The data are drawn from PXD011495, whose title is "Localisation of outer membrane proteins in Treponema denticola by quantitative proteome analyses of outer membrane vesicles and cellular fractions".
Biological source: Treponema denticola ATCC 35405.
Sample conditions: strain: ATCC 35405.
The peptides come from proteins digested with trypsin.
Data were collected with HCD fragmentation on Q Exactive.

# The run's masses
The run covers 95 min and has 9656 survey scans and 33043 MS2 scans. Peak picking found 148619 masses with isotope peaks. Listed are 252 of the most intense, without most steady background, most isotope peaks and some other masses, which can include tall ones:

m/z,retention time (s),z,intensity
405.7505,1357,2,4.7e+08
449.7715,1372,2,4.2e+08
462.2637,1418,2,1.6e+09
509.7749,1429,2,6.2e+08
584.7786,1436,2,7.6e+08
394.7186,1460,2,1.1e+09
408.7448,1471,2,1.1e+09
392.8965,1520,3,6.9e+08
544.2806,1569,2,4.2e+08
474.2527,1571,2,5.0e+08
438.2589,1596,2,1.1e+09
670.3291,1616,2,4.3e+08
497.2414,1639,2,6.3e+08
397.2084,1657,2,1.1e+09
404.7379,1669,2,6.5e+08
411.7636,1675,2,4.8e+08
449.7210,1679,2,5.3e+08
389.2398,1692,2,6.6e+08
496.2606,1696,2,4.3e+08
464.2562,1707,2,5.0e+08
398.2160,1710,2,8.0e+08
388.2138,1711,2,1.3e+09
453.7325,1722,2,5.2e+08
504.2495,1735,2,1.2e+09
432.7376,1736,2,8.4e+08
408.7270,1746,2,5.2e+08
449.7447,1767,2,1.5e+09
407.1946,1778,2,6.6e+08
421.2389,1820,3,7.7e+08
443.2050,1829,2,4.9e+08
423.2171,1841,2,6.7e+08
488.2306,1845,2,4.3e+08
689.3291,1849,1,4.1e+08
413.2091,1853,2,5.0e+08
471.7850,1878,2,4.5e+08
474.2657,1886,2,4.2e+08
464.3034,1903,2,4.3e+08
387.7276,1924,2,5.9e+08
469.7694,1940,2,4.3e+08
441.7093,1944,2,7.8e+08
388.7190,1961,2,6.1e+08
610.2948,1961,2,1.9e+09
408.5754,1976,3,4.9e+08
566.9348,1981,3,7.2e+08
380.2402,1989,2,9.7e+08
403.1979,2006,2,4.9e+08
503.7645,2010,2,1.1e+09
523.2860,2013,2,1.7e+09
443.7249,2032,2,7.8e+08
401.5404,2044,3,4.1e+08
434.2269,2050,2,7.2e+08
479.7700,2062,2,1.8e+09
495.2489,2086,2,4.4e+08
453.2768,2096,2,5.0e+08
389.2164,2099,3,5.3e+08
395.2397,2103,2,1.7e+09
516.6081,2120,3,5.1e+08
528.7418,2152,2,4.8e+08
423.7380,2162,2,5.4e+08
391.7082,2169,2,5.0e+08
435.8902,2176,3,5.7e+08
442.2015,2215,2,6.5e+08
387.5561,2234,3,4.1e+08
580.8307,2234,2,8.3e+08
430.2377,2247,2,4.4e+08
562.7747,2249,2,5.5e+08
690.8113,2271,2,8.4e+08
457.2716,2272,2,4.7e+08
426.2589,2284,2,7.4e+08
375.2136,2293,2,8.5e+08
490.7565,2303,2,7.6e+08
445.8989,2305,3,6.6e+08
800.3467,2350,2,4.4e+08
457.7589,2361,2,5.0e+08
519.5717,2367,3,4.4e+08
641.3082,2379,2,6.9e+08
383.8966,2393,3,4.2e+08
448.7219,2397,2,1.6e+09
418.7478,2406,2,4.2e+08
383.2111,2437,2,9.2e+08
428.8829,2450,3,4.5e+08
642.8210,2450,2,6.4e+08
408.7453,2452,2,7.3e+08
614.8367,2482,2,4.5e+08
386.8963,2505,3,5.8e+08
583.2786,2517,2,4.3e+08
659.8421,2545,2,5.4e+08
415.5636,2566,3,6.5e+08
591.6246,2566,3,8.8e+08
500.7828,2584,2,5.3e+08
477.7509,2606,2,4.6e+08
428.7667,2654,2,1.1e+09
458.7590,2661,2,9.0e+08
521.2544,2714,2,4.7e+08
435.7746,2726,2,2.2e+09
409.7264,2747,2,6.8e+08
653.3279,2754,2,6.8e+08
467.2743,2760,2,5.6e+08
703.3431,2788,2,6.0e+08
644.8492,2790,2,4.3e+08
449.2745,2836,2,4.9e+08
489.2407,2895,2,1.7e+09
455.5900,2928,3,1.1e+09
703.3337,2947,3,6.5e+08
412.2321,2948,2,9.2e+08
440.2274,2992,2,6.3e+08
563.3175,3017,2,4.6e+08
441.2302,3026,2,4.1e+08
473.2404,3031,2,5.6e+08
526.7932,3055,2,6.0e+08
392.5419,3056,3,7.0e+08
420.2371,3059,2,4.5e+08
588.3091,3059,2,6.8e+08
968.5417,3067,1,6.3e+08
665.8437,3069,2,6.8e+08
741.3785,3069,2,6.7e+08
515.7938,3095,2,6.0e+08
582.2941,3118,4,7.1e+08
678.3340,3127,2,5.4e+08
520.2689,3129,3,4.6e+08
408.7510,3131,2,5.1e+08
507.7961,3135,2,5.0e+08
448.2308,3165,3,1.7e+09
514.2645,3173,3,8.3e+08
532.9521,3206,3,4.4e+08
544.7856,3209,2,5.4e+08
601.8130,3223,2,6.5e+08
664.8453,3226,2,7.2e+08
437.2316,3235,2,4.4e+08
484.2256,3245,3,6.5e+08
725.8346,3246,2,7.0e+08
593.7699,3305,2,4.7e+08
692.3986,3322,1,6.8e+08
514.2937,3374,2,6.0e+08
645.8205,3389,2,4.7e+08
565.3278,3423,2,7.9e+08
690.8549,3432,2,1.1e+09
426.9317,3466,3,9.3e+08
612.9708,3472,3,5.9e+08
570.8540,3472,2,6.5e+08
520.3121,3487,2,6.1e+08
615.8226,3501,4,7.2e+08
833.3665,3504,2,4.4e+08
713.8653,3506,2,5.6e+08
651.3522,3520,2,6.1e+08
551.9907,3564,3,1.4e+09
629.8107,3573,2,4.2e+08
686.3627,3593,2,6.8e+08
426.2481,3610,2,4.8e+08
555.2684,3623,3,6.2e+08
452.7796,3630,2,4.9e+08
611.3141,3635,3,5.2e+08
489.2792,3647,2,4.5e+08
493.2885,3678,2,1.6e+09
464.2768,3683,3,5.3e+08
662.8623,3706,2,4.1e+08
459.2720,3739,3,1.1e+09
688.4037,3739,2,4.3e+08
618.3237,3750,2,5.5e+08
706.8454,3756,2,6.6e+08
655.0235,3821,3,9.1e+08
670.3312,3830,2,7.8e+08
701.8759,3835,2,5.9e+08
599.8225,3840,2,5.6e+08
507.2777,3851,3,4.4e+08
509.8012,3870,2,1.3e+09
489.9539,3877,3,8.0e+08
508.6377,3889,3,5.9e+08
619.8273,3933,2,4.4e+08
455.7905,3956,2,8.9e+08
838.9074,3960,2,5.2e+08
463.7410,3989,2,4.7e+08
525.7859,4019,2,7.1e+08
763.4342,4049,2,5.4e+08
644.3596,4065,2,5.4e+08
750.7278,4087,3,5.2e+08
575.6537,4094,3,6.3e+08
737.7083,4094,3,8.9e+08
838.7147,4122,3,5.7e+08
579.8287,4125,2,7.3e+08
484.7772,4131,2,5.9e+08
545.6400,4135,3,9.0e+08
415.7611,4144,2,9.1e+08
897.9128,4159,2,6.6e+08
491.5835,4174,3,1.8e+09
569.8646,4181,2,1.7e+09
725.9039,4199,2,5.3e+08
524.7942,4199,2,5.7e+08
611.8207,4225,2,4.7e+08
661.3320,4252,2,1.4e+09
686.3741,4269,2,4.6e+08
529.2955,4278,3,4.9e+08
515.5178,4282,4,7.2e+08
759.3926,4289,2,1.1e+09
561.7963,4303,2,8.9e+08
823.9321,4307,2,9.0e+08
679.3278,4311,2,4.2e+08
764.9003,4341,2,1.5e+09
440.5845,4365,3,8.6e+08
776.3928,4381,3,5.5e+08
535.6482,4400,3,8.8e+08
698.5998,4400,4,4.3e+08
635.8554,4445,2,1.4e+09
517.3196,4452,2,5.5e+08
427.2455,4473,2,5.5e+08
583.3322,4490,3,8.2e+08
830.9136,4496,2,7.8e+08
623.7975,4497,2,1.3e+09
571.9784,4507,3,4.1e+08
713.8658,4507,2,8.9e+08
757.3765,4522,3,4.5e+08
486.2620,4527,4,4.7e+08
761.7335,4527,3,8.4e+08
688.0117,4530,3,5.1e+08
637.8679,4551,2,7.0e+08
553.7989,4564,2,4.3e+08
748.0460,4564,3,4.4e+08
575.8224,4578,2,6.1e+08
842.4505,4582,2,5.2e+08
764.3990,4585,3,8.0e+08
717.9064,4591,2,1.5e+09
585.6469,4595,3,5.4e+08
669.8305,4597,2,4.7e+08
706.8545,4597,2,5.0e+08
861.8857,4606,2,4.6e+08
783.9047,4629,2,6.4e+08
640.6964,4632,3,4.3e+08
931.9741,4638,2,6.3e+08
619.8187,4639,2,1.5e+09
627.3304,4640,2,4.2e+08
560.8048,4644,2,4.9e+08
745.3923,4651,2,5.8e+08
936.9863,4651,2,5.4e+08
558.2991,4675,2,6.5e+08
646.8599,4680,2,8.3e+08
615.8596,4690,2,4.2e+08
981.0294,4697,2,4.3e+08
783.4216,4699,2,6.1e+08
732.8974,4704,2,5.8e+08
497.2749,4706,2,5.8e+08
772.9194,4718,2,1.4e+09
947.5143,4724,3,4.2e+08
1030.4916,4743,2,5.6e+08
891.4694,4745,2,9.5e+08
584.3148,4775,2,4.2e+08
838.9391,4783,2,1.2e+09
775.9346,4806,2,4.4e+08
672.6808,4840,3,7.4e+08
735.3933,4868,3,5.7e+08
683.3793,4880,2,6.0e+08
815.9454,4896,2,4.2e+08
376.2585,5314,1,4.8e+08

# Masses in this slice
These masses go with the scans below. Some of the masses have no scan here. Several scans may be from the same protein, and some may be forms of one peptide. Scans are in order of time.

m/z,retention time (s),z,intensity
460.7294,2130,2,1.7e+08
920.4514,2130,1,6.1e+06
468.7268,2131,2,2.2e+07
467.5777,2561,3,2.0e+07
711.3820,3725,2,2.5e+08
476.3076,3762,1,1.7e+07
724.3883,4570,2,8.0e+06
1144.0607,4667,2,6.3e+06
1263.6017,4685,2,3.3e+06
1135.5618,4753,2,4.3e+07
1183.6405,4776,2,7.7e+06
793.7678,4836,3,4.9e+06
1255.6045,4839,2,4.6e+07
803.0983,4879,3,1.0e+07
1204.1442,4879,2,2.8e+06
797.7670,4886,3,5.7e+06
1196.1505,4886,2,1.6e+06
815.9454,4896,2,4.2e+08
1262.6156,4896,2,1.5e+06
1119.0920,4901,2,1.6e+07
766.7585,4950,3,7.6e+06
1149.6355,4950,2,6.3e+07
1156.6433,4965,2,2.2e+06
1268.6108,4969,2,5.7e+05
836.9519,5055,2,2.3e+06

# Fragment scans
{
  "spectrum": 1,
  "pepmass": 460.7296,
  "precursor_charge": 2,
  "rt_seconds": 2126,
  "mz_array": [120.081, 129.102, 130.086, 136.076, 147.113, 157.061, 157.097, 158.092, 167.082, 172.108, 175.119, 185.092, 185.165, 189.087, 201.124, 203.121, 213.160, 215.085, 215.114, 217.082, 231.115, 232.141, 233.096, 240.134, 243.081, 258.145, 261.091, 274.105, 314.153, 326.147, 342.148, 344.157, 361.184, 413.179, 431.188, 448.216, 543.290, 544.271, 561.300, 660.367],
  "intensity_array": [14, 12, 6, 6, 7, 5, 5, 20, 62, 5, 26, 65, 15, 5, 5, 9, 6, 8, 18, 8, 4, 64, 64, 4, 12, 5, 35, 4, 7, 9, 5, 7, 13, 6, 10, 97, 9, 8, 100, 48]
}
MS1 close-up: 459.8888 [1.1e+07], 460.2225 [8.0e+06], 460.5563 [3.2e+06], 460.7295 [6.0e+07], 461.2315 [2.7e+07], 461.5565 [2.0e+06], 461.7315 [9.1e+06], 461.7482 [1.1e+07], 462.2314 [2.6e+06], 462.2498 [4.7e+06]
Assigned peaks: 175.119 y1, 232.141 y2, 361.184 y3, 448.216 y4, 561.300 y5, 660.367 y6, 261.091 b2, 158.092 y1-NH3, 215.114 y2-NH3, 344.157 y3-NH3, 431.188 y4-NH3, 543.290 y5-H2O, 544.271 y5-NH3, 243.081 b2-H2O, 342.148 b3-H2O, 233.096 a2, 185.165 internal VL-CO, 189.087 internal SE-CO, 201.124 internal LS, 203.121 internal MV-CO, 213.160 internal VL, 217.082 internal SE, 231.115 internal MV, 274.105 internal SEG
Possible sequences:
* EMVLSEGR [99%]

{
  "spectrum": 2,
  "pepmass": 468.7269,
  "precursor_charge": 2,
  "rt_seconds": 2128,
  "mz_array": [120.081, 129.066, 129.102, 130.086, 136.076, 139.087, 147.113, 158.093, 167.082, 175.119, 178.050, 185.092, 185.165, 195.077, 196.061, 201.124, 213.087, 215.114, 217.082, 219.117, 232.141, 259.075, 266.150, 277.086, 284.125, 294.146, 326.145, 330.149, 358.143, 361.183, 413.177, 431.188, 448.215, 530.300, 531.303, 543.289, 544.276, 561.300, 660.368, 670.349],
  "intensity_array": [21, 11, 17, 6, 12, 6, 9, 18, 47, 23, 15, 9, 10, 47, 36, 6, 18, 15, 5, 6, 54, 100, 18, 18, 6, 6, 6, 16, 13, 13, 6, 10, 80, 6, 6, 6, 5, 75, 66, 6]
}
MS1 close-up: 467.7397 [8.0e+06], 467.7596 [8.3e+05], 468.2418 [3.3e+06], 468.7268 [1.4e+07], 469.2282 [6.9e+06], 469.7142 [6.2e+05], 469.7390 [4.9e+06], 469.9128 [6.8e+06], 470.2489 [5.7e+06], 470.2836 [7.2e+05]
Against scan 1, this peptide measures about 15.99 Da heavier. The peaks in common include that scan's y1, y2, y3, y4, y5 and y6. Shifted by that mass: that scan's b2 to 277.086.
Assigned peaks: 175.119 y1, 232.141 y2, 361.183 y3, 448.215 y4, 561.300 y5, 660.368 y6, 277.086 b2, 158.093 y1-NH3, 215.114 y2-NH3, 431.188 y4-NH3, 543.289 y5-H2O, 544.276 y5-NH3, 213.087 b2-CH4SO, 259.075 b2-H2O, 358.143 b3-H2O, 201.124 internal LS, 217.082 internal SE
Possible sequences:
* EM[Oxidation]VLSEGR [99%]

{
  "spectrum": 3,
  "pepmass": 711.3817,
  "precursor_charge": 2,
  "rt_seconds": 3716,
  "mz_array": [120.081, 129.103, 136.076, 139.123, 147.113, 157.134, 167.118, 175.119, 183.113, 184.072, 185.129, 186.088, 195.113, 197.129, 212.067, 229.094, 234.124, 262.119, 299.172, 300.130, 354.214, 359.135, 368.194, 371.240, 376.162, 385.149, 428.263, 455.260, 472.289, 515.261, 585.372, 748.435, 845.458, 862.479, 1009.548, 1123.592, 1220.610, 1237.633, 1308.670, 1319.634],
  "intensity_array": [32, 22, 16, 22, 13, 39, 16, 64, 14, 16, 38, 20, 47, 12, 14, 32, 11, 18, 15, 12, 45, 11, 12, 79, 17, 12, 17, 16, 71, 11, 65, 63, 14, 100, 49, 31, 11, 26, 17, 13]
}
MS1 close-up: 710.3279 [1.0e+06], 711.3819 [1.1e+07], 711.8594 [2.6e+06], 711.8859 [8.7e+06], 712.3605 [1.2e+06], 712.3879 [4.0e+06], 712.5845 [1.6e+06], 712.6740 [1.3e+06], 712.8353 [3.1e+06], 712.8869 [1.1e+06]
Assigned peaks: 175.119 y1, 371.240 y3, 472.289 y4, 585.372 y5, 748.435 y6, 862.479 y7, 1009.548 y8, 1123.592 y9, 1237.633 y10, 1308.670 y11, 185.129 b2, 299.172 b3, 354.214 y3-NH3, 455.260 y4-NH3, 845.458 y7-NH3, 1220.610 y10-NH3, 167.118 b2-H2O, 157.134 a2, 186.088 internal AN, 197.129 internal PV, 229.094 internal NN, 234.124 internal NF-CO, 262.119 internal NF, 300.130 internal ANN, 376.162 internal NNF, 120.081 imm(F), 136.076 imm(Y)
Possible sequences:
* IANNFNYITPVR [99%]

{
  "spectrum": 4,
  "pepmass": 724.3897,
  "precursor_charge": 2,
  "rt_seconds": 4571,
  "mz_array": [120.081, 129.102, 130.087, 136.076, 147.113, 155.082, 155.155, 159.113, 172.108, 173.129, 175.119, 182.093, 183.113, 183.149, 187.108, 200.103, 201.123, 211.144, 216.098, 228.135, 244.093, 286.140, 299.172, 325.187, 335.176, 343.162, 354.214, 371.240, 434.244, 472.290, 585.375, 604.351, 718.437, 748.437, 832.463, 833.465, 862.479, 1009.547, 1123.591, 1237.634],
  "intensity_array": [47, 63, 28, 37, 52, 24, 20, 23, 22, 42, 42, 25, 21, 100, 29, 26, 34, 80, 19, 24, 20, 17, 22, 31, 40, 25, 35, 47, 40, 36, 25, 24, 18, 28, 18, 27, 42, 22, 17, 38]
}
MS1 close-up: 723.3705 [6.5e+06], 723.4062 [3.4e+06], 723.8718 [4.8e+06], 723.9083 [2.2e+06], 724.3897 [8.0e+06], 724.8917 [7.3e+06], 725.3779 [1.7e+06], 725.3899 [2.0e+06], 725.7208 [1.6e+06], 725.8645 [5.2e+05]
Against scan 3, this peptide measures about 26.02 Da heavier. Recurring here: scan 3's y3, y4, y5, y6, y7, y8, y9 and y10. Moved by the same mass: scan 3's b2 to 211.144, b3 to 325.187.
Assigned peaks: 175.119 y1, 371.240 y3, 472.290 y4, 585.375 y5, 748.437 y6, 862.479 y7, 1009.547 y8, 1123.591 y9, 1237.634 y10, 211.144 b2, 325.187 b3, 354.214 y3-NH3, 183.149 a2, 120.081 imm(F), 136.076 imm(Y)
Possible sequences:
* [Delta:H(2)C(2)]-IANNFNYITPVR [80%]
* anything else [20%]

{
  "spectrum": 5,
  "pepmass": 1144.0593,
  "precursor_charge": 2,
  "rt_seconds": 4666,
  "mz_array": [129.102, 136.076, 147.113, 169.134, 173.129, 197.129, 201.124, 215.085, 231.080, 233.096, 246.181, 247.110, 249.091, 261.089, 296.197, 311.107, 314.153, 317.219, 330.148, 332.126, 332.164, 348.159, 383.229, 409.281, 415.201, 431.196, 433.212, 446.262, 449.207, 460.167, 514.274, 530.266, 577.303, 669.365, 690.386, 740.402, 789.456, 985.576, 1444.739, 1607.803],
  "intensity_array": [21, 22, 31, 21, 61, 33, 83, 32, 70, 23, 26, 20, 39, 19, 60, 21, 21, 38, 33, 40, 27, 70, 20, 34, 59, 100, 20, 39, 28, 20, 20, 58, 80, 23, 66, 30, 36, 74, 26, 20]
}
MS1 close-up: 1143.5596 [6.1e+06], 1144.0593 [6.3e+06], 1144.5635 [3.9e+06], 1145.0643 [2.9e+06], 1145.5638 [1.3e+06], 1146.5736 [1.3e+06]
Assigned peaks: 147.113 y1, 246.181 y2, 317.219 y3, 446.262 y4, 577.303 y5, 690.386 y6, 789.456 y7, 985.576 y9, 1444.739 y13, 1607.803 y14, 201.124 b2, 348.159 b3, 449.207 b4, 129.102 y1-H2O, 330.148 b3-H2O, 431.196 b4-H2O, 530.266 b5-H2O, 173.129 a2, 169.134 internal PV-CO, 197.129 internal PV, 231.080 internal M[Oxidation]T-H2O, 233.096 internal ME-CO, 249.091 internal M[Oxidation]T, 261.089 internal ME, 296.197 internal PVV, 314.153 internal TVM-H2O, 332.126 internal MEA, 332.164 internal TVM, 409.281 internal PVVI, 460.167 internal TDNE, 669.365 internal PVVIME, 136.076 imm(Y)
Possible sequences:
* SLM[Oxidation]TVMYTDNEPVVIMEAVK isolated at M+1 [60%]
* SLMTVM[Oxidation]YTDNEPVVIMEAVK isolated at M+1 [40%]

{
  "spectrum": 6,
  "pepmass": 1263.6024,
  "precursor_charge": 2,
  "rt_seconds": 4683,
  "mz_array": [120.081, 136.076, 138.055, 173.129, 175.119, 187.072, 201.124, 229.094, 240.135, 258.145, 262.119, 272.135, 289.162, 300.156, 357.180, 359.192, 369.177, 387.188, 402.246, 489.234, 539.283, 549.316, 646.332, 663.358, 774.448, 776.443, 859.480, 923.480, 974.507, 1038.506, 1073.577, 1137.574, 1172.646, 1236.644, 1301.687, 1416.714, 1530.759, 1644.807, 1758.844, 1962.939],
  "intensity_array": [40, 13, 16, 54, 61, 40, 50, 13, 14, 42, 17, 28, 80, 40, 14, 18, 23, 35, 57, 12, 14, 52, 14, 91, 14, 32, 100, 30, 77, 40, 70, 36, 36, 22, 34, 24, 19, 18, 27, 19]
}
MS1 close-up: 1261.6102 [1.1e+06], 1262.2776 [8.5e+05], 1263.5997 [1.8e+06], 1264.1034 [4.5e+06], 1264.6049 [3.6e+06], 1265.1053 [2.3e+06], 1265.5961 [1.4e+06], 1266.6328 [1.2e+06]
Assigned peaks: 175.119 y1, 289.162 y2, 402.246 y3, 549.316 y4, 663.358 y5, 776.443 y6, 923.480 y7, 1038.506 y8, 1137.574 y9, 1236.644 y10, 201.124 b2, 258.145 b3, 387.188 b4, 272.135 y2-NH3, 646.332 y5-NH3, 859.480 y7-CH4SO, 974.507 y8-CH4SO, 1073.577 y9-CH4SO, 1172.646 y10-CH4SO, 1301.687 y11-CH4SO, 1416.714 y12-CH4SO, 1530.759 y13-CH4SO, 1644.807 y14-CH4SO, 1758.844 y15-CH4SO, 1962.939 y17-CH4SO, 240.135 b3-H2O, 369.177 b4-H2O, 539.283 b6-H2O, 173.129 a2, 359.192 a4, 187.072 internal GE, 229.094 internal NN, 262.119 internal FN, 300.156 internal LGE, 357.180 internal GELG, 120.081 imm(F)
Possible sequences:
* SLGELGFNNNDEVVDM[Oxidation]INFINR [99%]

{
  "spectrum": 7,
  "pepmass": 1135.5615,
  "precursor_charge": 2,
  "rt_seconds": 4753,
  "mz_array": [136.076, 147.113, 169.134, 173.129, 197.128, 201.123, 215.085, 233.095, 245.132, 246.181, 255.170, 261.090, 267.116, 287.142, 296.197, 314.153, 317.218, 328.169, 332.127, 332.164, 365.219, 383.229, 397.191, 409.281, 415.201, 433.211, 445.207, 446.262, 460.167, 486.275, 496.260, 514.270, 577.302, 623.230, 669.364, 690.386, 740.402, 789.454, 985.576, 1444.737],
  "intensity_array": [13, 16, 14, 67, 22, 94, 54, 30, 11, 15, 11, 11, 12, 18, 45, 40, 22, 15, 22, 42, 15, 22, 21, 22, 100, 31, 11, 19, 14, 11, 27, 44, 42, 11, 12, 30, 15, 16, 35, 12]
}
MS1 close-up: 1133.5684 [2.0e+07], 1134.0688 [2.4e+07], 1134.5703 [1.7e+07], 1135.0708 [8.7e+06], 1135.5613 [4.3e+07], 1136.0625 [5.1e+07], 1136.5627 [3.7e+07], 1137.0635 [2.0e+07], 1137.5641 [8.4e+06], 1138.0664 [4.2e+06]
Assigned peaks: 147.113 y1, 246.181 y2, 317.218 y3, 446.262 y4, 577.302 y5, 690.386 y6, 789.454 y7, 985.576 y9, 1444.737 y13, 201.123 b2, 332.164 b3, 433.211 b4, 314.153 b3-H2O, 415.201 b4-H2O, 514.270 b5-H2O, 173.129 a2, 169.134 internal PV-CO, 197.128 internal PV, 215.085 internal MT-H2O, 233.095 internal MT, 245.132 internal LM, 261.090 internal ME, 296.197 internal PVV, 332.127 internal MEA, 409.281 internal PVVI, 460.167 internal TDNE, 669.364 internal PVVIME, 136.076 imm(Y)
Possible sequences:
* SLMTVMYTDNEPVVIMEAVK [99%]

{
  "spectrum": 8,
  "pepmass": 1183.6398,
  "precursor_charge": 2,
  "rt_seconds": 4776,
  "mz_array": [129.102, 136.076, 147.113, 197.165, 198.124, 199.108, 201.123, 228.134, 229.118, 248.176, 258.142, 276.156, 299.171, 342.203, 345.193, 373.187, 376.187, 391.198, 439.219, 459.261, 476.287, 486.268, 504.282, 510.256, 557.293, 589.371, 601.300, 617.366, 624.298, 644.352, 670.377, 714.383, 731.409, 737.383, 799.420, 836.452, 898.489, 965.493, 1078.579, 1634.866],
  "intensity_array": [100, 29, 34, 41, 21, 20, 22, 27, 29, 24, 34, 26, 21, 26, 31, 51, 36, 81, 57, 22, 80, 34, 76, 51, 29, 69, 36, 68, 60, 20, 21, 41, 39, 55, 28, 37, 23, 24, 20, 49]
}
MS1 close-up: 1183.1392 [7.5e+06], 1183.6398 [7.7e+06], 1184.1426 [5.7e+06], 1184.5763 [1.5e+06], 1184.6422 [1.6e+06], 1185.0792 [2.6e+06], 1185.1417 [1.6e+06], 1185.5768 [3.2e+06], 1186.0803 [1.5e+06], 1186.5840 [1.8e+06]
Assigned peaks: 147.113 y1, 276.156 y2, 439.219 y3, 510.256 y4, 624.298 y5, 737.383 y6, 836.452 y7, 965.493 y8, 1078.579 y9, 1634.866 y15, 391.198 b3, 504.282 b4, 617.366 b5, 731.409 b6, 644.352 b12²⁺, 129.102 y1-H2O, 258.142 y2-H2O, 373.187 b3-H2O, 486.268 b4-H2O, 714.383 b6-NH3, 248.176 a2, 476.287 a4, 589.371 a5, 199.108 internal PT, 201.123 internal SL, 228.134 internal IN, 229.118 internal DI, 299.171 internal LNA, 342.203 internal DII, 376.187 internal FDI, 557.293 internal PTSSLA, 136.076 imm(Y)
Possible sequences:
* KFDIINPTSSLALEVLNAYEK isolated at M+1 [99%]

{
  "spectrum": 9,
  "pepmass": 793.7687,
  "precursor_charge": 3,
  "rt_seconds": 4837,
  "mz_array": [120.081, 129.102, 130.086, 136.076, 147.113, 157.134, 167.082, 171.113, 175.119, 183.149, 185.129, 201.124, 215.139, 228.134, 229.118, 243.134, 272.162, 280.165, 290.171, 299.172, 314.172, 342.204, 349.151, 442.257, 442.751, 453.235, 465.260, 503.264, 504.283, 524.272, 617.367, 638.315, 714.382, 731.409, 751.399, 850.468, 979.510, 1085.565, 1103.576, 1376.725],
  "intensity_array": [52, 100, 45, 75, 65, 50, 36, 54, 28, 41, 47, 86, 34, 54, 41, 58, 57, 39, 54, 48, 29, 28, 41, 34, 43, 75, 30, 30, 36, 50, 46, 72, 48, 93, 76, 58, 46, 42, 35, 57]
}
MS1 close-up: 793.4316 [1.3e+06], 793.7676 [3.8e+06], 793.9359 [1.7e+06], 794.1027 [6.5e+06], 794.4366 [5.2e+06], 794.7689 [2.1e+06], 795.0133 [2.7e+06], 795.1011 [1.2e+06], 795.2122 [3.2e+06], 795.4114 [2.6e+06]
Assigned peaks: 147.113 y1, 290.171 y2, 453.235 y3, 524.272 y4, 638.315 y5, 751.399 y6, 850.468 y7, 979.510 y8, 504.283 b4, 617.367 b5, 731.409 b6, 465.260 b8²⁺, 1103.576 b10, 129.102 y1-H2O, 130.086 y1-NH3, 272.162 y2-H2O, 714.382 b6-NH3, 1085.565 b10-H2O, 157.134 internal LA-CO, 185.129 internal LA, 201.124 internal SL, 215.139 internal LE-CO, 228.134 internal IN, 229.118 internal DI, 243.134 internal LE, 299.172 internal LNA, 314.172 internal ALE, 342.204 internal DII, 349.151 internal NAY, 120.081 imm(F), 136.076 imm(Y)
Possible sequences:
* KFDIINPTSSLALEVLNAYE[Methyl]K [90%]

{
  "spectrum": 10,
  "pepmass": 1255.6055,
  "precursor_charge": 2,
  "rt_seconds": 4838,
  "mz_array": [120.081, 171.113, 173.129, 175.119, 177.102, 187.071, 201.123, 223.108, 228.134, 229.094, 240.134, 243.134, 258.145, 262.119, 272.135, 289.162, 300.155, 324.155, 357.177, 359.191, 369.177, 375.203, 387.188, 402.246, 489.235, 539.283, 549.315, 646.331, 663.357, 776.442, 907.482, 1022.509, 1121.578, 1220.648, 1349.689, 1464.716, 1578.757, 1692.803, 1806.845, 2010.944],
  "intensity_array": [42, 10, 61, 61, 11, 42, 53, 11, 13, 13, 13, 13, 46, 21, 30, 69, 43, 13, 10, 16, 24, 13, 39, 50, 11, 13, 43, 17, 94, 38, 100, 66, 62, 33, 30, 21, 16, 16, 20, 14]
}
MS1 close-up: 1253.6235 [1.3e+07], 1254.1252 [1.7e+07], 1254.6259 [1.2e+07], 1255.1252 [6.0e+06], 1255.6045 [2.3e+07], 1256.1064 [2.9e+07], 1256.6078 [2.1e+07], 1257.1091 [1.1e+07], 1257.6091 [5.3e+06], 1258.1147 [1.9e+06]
Relative to scan 6, the neutral mass is about 15.99 Da lighter. Recurring here: that scan's b3, b4, y1, y2, y3, y4, y5 and y6. Shifted by that mass: that scan's y7 to 907.482, y8 to 1022.509, y9 to 1121.578, y10 to 1220.648.
Assigned peaks: 175.119 y1, 289.162 y2, 402.246 y3, 549.315 y4, 663.357 y5, 776.442 y6, 907.482 y7, 1022.509 y8, 1121.578 y9, 1220.648 y10, 1349.689 y11, 1464.716 y12, 1578.757 y13, 1692.803 y14, 1806.845 y15, 2010.944 y17, 201.123 b2, 258.145 b3, 387.188 b4, 272.135 y2-NH3, 646.331 y5-NH3, 240.134 b3-H2O, 369.177 b4-H2O, 539.283 b6-H2O, 173.129 a2, 359.191 a4, 171.113 internal LG, 187.071 internal GE, 228.134 internal IN, 229.094 internal NN, 243.134 internal EL, 262.119 internal FN, 300.155 internal LGE, 357.177 internal GELG, 375.203 internal INF, 120.081 imm(F)
Possible sequences:
* SLGELGFNNNDEVVDMINFINR [99%]

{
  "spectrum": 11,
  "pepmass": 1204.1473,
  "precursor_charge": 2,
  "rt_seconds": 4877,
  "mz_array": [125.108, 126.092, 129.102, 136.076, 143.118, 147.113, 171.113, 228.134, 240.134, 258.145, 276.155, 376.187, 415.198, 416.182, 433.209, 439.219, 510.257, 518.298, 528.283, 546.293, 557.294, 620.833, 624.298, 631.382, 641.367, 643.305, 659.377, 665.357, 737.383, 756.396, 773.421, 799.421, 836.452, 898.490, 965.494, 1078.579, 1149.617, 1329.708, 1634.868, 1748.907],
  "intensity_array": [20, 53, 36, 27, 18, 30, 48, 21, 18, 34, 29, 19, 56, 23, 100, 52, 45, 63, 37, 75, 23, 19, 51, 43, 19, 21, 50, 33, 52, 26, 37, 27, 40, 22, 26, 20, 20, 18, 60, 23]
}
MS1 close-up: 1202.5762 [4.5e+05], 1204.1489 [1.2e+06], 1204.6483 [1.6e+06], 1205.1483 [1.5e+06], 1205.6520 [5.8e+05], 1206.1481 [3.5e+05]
Assigned peaks: 147.113 y1, 276.155 y2, 439.219 y3, 510.257 y4, 624.298 y5, 737.383 y6, 836.452 y7, 965.494 y8, 1078.579 y9, 1149.617 y10, 1634.868 y15, 1748.907 y16, 171.113 b1, 433.209 b3, 546.293 b4, 659.377 b5, 773.421 b6, 1329.708 b12, 665.357 b12²⁺, 129.102 y1-H2O, 258.145 y2-H2O, 415.198 b3-H2O, 416.182 b3-NH3, 528.283 b4-H2O, 641.367 b5-H2O, 756.396 b6-NH3, 620.833 b11-H2O²⁺, 143.118 a1, 518.298 a4, 631.382 a5, 228.134 internal IN, 376.187 internal FDI, 557.294 internal PTSSLA, 136.076 imm(Y)
Possible sequences:
* [Acetyl]-KFDIINPTSSLALEVLNAYEK [90%]

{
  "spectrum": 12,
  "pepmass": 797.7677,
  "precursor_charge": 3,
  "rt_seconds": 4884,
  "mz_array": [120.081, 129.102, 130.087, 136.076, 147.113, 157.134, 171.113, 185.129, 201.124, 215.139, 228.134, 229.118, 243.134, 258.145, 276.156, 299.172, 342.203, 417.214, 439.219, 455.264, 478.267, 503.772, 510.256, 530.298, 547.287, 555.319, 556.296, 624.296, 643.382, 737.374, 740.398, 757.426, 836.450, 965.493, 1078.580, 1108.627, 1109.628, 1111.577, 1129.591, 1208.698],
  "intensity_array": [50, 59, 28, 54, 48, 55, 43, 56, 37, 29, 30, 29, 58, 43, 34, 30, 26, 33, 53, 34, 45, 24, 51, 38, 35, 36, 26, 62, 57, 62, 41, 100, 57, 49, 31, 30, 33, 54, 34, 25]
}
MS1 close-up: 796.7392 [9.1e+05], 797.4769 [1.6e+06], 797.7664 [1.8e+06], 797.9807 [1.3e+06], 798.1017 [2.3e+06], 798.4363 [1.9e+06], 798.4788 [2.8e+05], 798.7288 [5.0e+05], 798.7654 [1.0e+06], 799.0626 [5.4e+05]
Relative to scan 11, the neutral mass is about 16.00 Da lighter. The peaks in common include scan 11's y1, y2, y3, y4, y5, y7, y8 and y9. Shifted by that mass: that scan's b3 to 417.214, b4 to 530.298, b5 to 643.382, b6 to 757.426.
Assigned peaks: 147.113 y1, 276.156 y2, 439.219 y3, 510.256 y4, 624.296 y5, 836.450 y7, 965.493 y8, 1078.580 y9, 417.214 b3, 530.298 b4, 643.382 b5, 757.426 b6, 478.267 b8²⁺, 1129.591 b10, 129.102 y1-H2O, 130.087 y1-NH3, 258.145 y2-H2O, 740.398 b6-NH3, 1111.577 b10-H2O, 556.296 b10-H2O²⁺, 157.134 internal LA-CO, 185.129 internal LA, 201.124 internal SL, 215.139 internal LE-CO, 228.134 internal IN, 229.118 internal DI, 243.134 internal LE, 299.172 internal LNA, 342.203 internal DII, 120.081 imm(F), 136.076 imm(Y)
Possible sequences:
* [Delta:H(2)C(2)]-KFDIINPTSSLALEVLNAYEK [85%]
* anything else [15%]

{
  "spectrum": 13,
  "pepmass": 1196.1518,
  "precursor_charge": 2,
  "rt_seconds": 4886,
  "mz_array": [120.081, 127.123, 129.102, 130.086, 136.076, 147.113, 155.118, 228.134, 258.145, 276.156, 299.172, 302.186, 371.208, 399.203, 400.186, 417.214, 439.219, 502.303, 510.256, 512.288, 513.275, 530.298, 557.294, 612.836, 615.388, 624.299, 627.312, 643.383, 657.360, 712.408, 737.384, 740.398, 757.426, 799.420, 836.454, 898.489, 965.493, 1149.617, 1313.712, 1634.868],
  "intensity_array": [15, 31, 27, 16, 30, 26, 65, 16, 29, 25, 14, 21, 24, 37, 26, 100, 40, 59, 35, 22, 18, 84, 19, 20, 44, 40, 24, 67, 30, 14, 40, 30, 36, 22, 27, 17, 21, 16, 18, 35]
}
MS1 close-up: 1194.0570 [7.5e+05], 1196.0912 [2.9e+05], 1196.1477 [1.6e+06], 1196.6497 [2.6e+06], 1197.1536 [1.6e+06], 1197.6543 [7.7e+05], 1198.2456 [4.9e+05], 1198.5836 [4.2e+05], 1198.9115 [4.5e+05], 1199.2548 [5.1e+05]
Same neutral mass as scan 12, at another charge and at about the same time. Recurring here: scan 12's b6, y1, y2, y3, y4, y5, y7 and y8.
Assigned peaks: 147.113 y1, 276.156 y2, 439.219 y3, 510.256 y4, 624.299 y5, 737.384 y6, 836.454 y7, 965.493 y8, 1149.617 y10, 1634.868 y15, 155.118 b1, 302.186 b2, 417.214 b3, 530.298 b4, 643.383 b5, 757.426 b6, 1313.712 b12, 657.360 b12²⁺, 129.102 y1-H2O, 130.086 y1-NH3, 258.145 y2-H2O, 399.203 b3-H2O, 400.186 b3-NH3, 512.288 b4-H2O, 513.275 b4-NH3, 740.398 b6-NH3, 612.836 b11-H2O²⁺, 127.123 a1, 502.303 a4, 615.388 a5, 228.134 internal IN, 299.172 internal LNA, 557.294 internal PTSSLA, 120.081 imm(F), 136.076 imm(Y)
Possible sequences:
* [Delta:H(2)C(2)]-KFDIINPTSSLALEVLNAYEK [90%]

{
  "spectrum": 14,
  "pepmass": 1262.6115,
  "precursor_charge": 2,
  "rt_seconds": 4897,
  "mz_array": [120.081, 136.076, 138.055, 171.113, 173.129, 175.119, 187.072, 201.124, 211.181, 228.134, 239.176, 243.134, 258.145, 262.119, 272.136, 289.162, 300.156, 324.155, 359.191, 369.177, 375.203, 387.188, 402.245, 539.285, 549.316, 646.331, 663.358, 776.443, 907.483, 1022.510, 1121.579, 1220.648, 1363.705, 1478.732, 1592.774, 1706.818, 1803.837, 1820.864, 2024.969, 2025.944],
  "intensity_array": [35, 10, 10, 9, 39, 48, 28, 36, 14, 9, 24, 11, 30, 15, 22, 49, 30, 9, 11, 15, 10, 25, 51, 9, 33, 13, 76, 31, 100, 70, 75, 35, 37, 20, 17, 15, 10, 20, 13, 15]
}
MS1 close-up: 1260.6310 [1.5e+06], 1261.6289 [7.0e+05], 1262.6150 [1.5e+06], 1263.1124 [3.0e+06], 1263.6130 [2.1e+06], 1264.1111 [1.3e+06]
Against scan 10, the neutral mass is about 14.01 Da heavier. Shared peaks include that scan's y3, y4, y5, y6, y7, y8, y9 and y10. Moved by the same mass: that scan's y11 to 1363.705, y12 to 1478.732, y13 to 1592.774, y14 to 1706.818, y15 to 1820.864.
Assigned peaks: 175.119 y1, 289.162 y2, 402.245 y3, 549.316 y4, 663.358 y5, 776.443 y6, 907.483 y7, 1022.510 y8, 1121.579 y9, 1220.648 y10, 1363.705 y11, 1478.732 y12, 1592.774 y13, 1706.818 y14, 1820.864 y15, 2024.969 y17, 201.124 b2, 258.145 b3, 387.188 b4, 272.136 y2-NH3, 646.331 y5-NH3, 1803.837 y15-NH3, 369.177 b4-H2O, 539.285 b6-H2O, 173.129 a2, 359.191 a4, 171.113 internal LG, 187.072 internal GE, 228.134 internal IN, 243.134 internal EL, 262.119 internal FN, 300.156 internal LGE, 375.203 internal INF, 120.081 imm(F)
Possible sequences:
* SLGELGFNNNDE[Methyl]VVDMINFINR [90%]

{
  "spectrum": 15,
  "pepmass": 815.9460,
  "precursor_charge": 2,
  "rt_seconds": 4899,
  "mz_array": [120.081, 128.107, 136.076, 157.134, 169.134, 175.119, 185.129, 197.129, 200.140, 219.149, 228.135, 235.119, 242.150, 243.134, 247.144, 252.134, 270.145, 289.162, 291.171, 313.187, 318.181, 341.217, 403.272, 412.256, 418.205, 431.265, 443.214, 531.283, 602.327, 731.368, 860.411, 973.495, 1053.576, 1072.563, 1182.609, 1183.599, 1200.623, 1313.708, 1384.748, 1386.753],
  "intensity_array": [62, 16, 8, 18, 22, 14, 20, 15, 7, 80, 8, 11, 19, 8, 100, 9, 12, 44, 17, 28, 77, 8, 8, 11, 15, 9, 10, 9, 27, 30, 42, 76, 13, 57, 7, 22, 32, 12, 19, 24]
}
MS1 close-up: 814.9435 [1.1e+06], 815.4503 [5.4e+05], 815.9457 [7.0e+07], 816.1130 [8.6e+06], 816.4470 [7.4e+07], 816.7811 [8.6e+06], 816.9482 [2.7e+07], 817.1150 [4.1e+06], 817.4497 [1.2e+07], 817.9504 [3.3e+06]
Assigned peaks: 175.119 y1, 289.162 y3, 418.205 y4, 602.327 y6, 731.368 y7, 860.411 y8, 973.495 y9, 1072.563 y10, 1200.623 y11, 1313.708 y12, 1384.748 y13, 247.144 b2, 318.181 b3, 431.265 b4, 1182.609 y11-H2O, 1183.599 y11-NH3, 219.149 a2, 403.272 a4, 157.134 internal AL-CO, 185.129 internal AL, 200.140 internal QV-CO, 228.135 internal QV, 242.150 internal LQ, 243.134 internal IE, 313.187 internal ALQ, 341.217 internal LQV, 412.256 internal VALQ, 443.214 internal IEEA, 120.081 imm(F)
Possible sequences:
* FVALQVIEEAIEGGR [99%]

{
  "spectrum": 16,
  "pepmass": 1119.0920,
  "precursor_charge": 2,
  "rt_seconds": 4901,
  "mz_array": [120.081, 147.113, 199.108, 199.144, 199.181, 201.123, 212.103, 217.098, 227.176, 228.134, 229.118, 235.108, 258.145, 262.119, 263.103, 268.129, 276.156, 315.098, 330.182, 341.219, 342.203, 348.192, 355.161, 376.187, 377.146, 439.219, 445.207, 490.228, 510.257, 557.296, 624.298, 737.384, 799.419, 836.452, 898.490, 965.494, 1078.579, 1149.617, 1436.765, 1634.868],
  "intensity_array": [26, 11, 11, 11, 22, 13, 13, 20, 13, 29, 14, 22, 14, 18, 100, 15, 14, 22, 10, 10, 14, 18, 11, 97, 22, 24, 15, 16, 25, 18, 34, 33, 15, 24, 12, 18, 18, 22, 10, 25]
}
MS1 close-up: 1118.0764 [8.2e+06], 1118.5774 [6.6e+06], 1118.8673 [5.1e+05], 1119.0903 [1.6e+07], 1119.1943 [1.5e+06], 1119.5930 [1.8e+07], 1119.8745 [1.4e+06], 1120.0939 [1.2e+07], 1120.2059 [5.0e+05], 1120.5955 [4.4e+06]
Against scan 12, the neutral mass is about 154.11 Da lighter. Shared peaks include that scan's y1, y2, y3, y4, y5, y7, y8 and y9. Shifted by that mass: that scan's b3 to 263.103 (b2 here), b4 to 376.187 (b3 here).
Assigned peaks: 147.113 y1, 276.156 y2, 439.219 y3, 510.257 y4, 624.298 y5, 737.384 y6, 836.452 y7, 965.494 y8, 1078.579 y9, 1149.617 y10, 1436.765 y13, 1634.868 y15, 263.103 b2, 376.187 b3, 258.145 y2-H2O, 235.108 a2, 348.192 a3, 199.108 internal PT, 199.181 internal II-CO, 201.123 internal SL, 212.103 internal NP, 227.176 internal II, 228.134 internal IN, 229.118 internal DI, 341.219 internal IIN, 342.203 internal DII, 557.296 internal PTSSLA, 120.081 imm(F)
Possible sequences:
* FDIINPTSSLALEVLNAYEK [99%]

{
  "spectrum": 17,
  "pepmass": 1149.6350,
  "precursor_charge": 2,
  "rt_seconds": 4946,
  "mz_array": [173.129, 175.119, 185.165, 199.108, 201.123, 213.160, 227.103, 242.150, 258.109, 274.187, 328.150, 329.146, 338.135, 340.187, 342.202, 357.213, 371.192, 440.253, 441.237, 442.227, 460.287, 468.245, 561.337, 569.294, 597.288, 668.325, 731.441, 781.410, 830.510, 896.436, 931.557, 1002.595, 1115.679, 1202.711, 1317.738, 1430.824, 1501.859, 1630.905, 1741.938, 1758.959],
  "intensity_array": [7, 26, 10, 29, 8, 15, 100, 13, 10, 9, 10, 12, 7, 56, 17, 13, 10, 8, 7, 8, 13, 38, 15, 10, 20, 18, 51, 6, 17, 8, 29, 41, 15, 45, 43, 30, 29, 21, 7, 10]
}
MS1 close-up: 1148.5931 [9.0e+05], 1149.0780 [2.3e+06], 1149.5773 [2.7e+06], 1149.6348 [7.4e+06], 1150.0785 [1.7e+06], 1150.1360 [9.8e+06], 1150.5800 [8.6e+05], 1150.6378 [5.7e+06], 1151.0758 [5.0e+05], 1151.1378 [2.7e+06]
Assigned peaks: 175.119 y1, 274.187 y2, 460.287 y4, 561.337 y5, 731.441 y7, 830.510 y8, 931.557 y9, 1002.595 y10, 1115.679 y11, 1202.711 y12, 1317.738 y13, 1430.824 y14, 1501.859 y15, 1630.905 y16, 1758.959 y17, 201.123 b2, 1741.938 y17-NH3, 173.129 a2, 199.108 internal TP, 227.103 internal PE, 242.150 internal LQ, 258.109 internal QE, 328.150 internal TPE, 329.146 internal QEA, 340.187 internal PEL, 371.192 internal ELQ, 441.237 internal TPEL, 442.227 internal LQEA, 468.245 internal PELQ, 597.288 internal PELQE, 668.325 internal PELQEA
Possible sequences:
* VTPELQEALDSLATVGLTSVVR [99%]

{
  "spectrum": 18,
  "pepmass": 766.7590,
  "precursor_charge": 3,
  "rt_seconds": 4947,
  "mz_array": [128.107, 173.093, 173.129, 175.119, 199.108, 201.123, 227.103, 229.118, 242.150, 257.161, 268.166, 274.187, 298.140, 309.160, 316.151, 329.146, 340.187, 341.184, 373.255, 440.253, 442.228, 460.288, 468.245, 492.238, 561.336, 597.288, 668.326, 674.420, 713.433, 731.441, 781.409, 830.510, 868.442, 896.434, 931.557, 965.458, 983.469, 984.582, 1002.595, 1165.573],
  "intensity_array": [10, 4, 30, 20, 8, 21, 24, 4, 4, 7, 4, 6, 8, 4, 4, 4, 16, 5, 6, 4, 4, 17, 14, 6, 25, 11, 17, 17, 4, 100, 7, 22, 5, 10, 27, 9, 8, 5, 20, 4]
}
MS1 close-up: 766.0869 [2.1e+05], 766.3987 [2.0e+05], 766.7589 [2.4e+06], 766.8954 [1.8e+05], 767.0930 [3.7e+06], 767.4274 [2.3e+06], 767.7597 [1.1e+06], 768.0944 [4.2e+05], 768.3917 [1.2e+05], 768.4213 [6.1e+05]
The same neutral mass as scan 17, at another charge and at about the same time. Shared peaks include that scan's y1, y2, y4, y5, y7, y8, y9 and y10.
Assigned peaks: 175.119 y1, 274.187 y2, 373.255 y3, 460.288 y4, 561.336 y5, 674.420 y6, 731.441 y7, 830.510 y8, 931.557 y9, 1002.595 y10, 201.123 b2, 868.442 b8, 257.161 y2-NH3, 713.433 y7-H2O, 984.582 y10-H2O, 1165.573 b11-H2O, 173.129 a2, 173.093 internal AT, 199.108 internal TP, 227.103 internal PE, 229.118 internal LD, 242.150 internal LQ, 298.140 internal LDS-H2O, 316.151 internal LDS, 329.146 internal QEA, 340.187 internal PEL, 442.228 internal LQEA, 468.245 internal PELQ, 597.288 internal PELQE, 668.326 internal PELQEA
Possible sequences:
* VTPELQEALDSLATVGLTSVVR [90%]
* VTPELQEADLSLATVGLTSVVR [5%]

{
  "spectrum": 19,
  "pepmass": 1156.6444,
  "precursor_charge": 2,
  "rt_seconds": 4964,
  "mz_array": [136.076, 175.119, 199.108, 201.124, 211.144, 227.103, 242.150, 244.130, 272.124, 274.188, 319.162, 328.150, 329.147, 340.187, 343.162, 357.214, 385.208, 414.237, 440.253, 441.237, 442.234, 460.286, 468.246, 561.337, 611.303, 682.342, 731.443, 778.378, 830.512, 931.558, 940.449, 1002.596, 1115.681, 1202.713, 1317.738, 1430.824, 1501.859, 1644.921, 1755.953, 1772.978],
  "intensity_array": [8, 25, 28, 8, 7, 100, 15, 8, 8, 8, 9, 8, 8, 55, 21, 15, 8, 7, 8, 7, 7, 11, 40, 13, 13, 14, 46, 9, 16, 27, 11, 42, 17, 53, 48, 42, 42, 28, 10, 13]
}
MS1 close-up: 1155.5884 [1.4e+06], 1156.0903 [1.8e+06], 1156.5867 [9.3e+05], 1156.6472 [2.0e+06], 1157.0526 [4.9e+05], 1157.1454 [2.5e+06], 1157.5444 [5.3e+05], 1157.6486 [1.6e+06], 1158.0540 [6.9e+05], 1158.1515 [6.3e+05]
Relative to scan 17, this peptide measures about 14.02 Da heavier. Recurring here: that scan's y8, y9, y10, y11, y12, y13, y14 and y15. Moved by the same mass: scan 17's y16 to 1644.921, y17 to 1772.978.
Assigned peaks: 175.119 y1, 274.188 y2, 460.286 y4, 561.337 y5, 731.443 y7, 830.512 y8, 931.558 y9, 1002.596 y10, 1115.681 y11, 1202.713 y12, 1317.738 y13, 1430.824 y14, 1501.859 y15, 1644.921 y16, 1772.978 y17, 201.124 b2, 1755.953 y17-NH3, 199.108 internal TP, 227.103 internal PE, 242.150 internal LQ, 244.130 internal QE[Methyl]-CO, 272.124 internal QE[Methyl], 328.150 internal TPE, 340.187 internal PEL, 343.162 internal QE[Methyl]A, 385.208 internal LQE[Methyl], 441.237 internal TPEL, 468.246 internal PELQ, 611.303 internal PELQE[Methyl], 682.342 internal PELQE[Methyl]A
Possible sequences:
* VTPELQE[Methyl]ALDSLATVGLTSVVR [90%]

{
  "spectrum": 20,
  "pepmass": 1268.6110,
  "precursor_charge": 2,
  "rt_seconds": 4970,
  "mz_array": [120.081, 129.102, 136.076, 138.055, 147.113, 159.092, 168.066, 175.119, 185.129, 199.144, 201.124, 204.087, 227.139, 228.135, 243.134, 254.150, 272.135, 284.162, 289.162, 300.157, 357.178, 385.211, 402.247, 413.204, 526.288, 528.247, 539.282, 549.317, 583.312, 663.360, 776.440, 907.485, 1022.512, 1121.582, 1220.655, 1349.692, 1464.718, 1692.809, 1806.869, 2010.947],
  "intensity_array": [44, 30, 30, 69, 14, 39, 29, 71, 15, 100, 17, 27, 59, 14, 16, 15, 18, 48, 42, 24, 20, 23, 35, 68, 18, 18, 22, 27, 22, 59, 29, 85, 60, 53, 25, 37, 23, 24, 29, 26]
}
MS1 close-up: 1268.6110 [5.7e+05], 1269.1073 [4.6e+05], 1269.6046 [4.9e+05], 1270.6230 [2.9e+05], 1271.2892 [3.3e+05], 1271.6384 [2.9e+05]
Compared with scan 10, this peptide measures about 26.01 Da heavier. The peaks in common include scan 10's y8, y9, y10, y11, y12, y14, y15 and y17. Shifted by that mass: that scan's b2 to 227.139, b3 to 284.162, b4 to 413.204.
Assigned peaks: 175.119 y1, 289.162 y2, 402.247 y3, 549.317 y4, 663.360 y5, 776.440 y6, 907.485 y7, 1022.512 y8, 1121.582 y9, 1220.655 y10, 1349.692 y11, 1464.718 y12, 1692.809 y14, 1806.869 y15, 2010.947 y17, 227.139 b2, 284.162 b3, 413.204 b4, 526.288 b5, 583.312 b6, 272.135 y2-NH3, 199.144 a2, 385.211 a4, 228.135 internal IN, 243.134 internal EL, 300.157 internal LGE, 357.178 internal GELG, 120.081 imm(F)
Possible sequences:
* [Delta:H(2)C(2)]-SLGELGFNNNDEVVDMINFINR [85%]
* anything else [15%]

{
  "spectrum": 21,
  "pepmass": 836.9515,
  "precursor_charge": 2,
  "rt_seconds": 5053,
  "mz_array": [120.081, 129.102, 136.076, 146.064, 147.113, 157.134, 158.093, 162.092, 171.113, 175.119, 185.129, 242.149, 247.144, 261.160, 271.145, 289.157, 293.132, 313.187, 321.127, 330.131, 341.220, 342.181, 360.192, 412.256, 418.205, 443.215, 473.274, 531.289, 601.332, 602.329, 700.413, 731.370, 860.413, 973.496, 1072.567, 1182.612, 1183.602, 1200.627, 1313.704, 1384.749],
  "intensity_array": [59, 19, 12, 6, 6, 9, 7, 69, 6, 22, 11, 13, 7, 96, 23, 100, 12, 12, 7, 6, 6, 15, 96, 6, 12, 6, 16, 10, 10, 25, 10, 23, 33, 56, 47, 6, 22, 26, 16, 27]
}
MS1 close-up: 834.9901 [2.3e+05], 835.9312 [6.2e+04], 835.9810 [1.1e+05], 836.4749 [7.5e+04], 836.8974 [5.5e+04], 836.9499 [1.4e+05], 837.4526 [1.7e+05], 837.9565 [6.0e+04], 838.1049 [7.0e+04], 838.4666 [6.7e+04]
Against scan 15, this peptide measures about 42.01 Da heavier. The peaks in common include scan 15's y4, y6, y7, y8, y9, y10, y11 and y12. Moved by the same mass: that scan's b2 to 289.157, b3 to 360.192, b4 to 473.274.
Assigned peaks: 175.119 y1, 418.205 y4, 531.289 y5, 602.329 y6, 731.370 y7, 860.413 y8, 973.496 y9, 1072.567 y10, 1200.627 y11, 1313.704 y12, 289.157 b2, 360.192 b3, 473.274 b4, 601.332 b5, 700.413 b6, 1384.749 b12, 158.093 y1-NH3, 1182.612 y11-H2O, 1183.602 y11-NH3, 271.145 b2-H2O, 342.181 b3-H2O, 162.092 a1, 261.160 a2, 157.134 internal AL-CO, 171.113 internal VA, 185.129 internal AL, 242.149 internal LQ, 313.187 internal ALQ, 330.131 internal EEA, 341.220 internal LQV, 412.256 internal VALQ, 443.215 internal IEEA, 120.081 imm(F)
Possible sequences:
* [Acetyl]-FVALQVIEEAIEGGR [75%]
* anything else [25%]

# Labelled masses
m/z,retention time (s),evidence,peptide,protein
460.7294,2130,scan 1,EMVLSEGR,HEAT repeat domain-containing protein (Q73K73)
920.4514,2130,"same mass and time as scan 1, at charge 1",EMVLSEGR,HEAT repeat domain-containing protein (Q73K73)
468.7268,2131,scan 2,EM[Oxidation]VLSEGR,HEAT repeat domain-containing protein (Q73K73)
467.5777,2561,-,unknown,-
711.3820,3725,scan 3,IANNFNYITPVR,HEAT repeat domain-containing protein (Q73K73)
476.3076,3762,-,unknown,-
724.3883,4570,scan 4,[Delta:H(2)C(2)]-IANNFNYITPVR (uncertain),"HEAT repeat domain-containing protein (Q73K73), if the peptide is right"
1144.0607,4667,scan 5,SLM[Oxidation]TVMYTDNEPVVIMEAVK isolated at M+1 (site uncertain),HEAT repeat domain-containing protein (Q73K73)
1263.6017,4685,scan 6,SLGELGFNNNDEVVDM[Oxidation]INFINR,HEAT repeat domain-containing protein (Q73K73)
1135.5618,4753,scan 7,SLMTVMYTDNEPVVIMEAVK,HEAT repeat domain-containing protein (Q73K73)
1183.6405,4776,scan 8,KFDIINPTSSLALEVLNAYEK isolated at M+1,HEAT repeat domain-containing protein (Q73K73)
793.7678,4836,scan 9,KFDIINPTSSLALEVLNAYE[Methyl]K,HEAT repeat domain-containing protein (Q73K73)
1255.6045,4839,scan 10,SLGELGFNNNDEVVDMINFINR,HEAT repeat domain-containing protein (Q73K73)
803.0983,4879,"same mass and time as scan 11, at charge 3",[Acetyl]-KFDIINPTSSLALEVLNAYEK,HEAT repeat domain-containing protein (Q73K73)
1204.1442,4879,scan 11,[Acetyl]-KFDIINPTSSLALEVLNAYEK,HEAT repeat domain-containing protein (Q73K73)
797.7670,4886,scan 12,[Delta:H(2)C(2)]-KFDIINPTSSLALEVLNAYEK,HEAT repeat domain-containing protein (Q73K73)
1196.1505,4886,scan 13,[Delta:H(2)C(2)]-KFDIINPTSSLALEVLNAYEK,HEAT repeat domain-containing protein (Q73K73)
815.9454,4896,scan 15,FVALQVIEEAIEGGR,HEAT repeat domain-containing protein (Q73K73)
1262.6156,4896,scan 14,SLGELGFNNNDE[Methyl]VVDMINFINR,HEAT repeat domain-containing protein (Q73K73)
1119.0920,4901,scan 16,FDIINPTSSLALEVLNAYEK,HEAT repeat domain-containing protein (Q73K73)
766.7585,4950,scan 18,VTPELQEALDSLATVGLTSVVR,HEAT repeat domain-containing protein (Q73K73)
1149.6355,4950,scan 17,VTPELQEALDSLATVGLTSVVR,HEAT repeat domain-containing protein (Q73K73)
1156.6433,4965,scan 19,VTPELQE[Methyl]ALDSLATVGLTSVVR,HEAT repeat domain-containing protein (Q73K73)
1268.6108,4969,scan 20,[Delta:H(2)C(2)]-SLGELGFNNNDEVVDMINFINR,HEAT repeat domain-containing protein (Q73K73)
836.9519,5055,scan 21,[Acetyl]-FVALQVIEEAIEGGR (uncertain),"HEAT repeat domain-containing protein (Q73K73), if the peptide is right"

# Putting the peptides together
- Scans 1, 2, 3, 5, 6, 7, 8, 9, 10, 11, 12, 13, 14, 15, 16, 17, 18, 19 and 20: 8 peptides of HEAT repeat domain-containing protein (TDE_2349, Q73K73). These scans cover residues 48-55, 59-95, 126-188 and 206-217 of its 234 residues. Scans 4 and 21 may belong here too.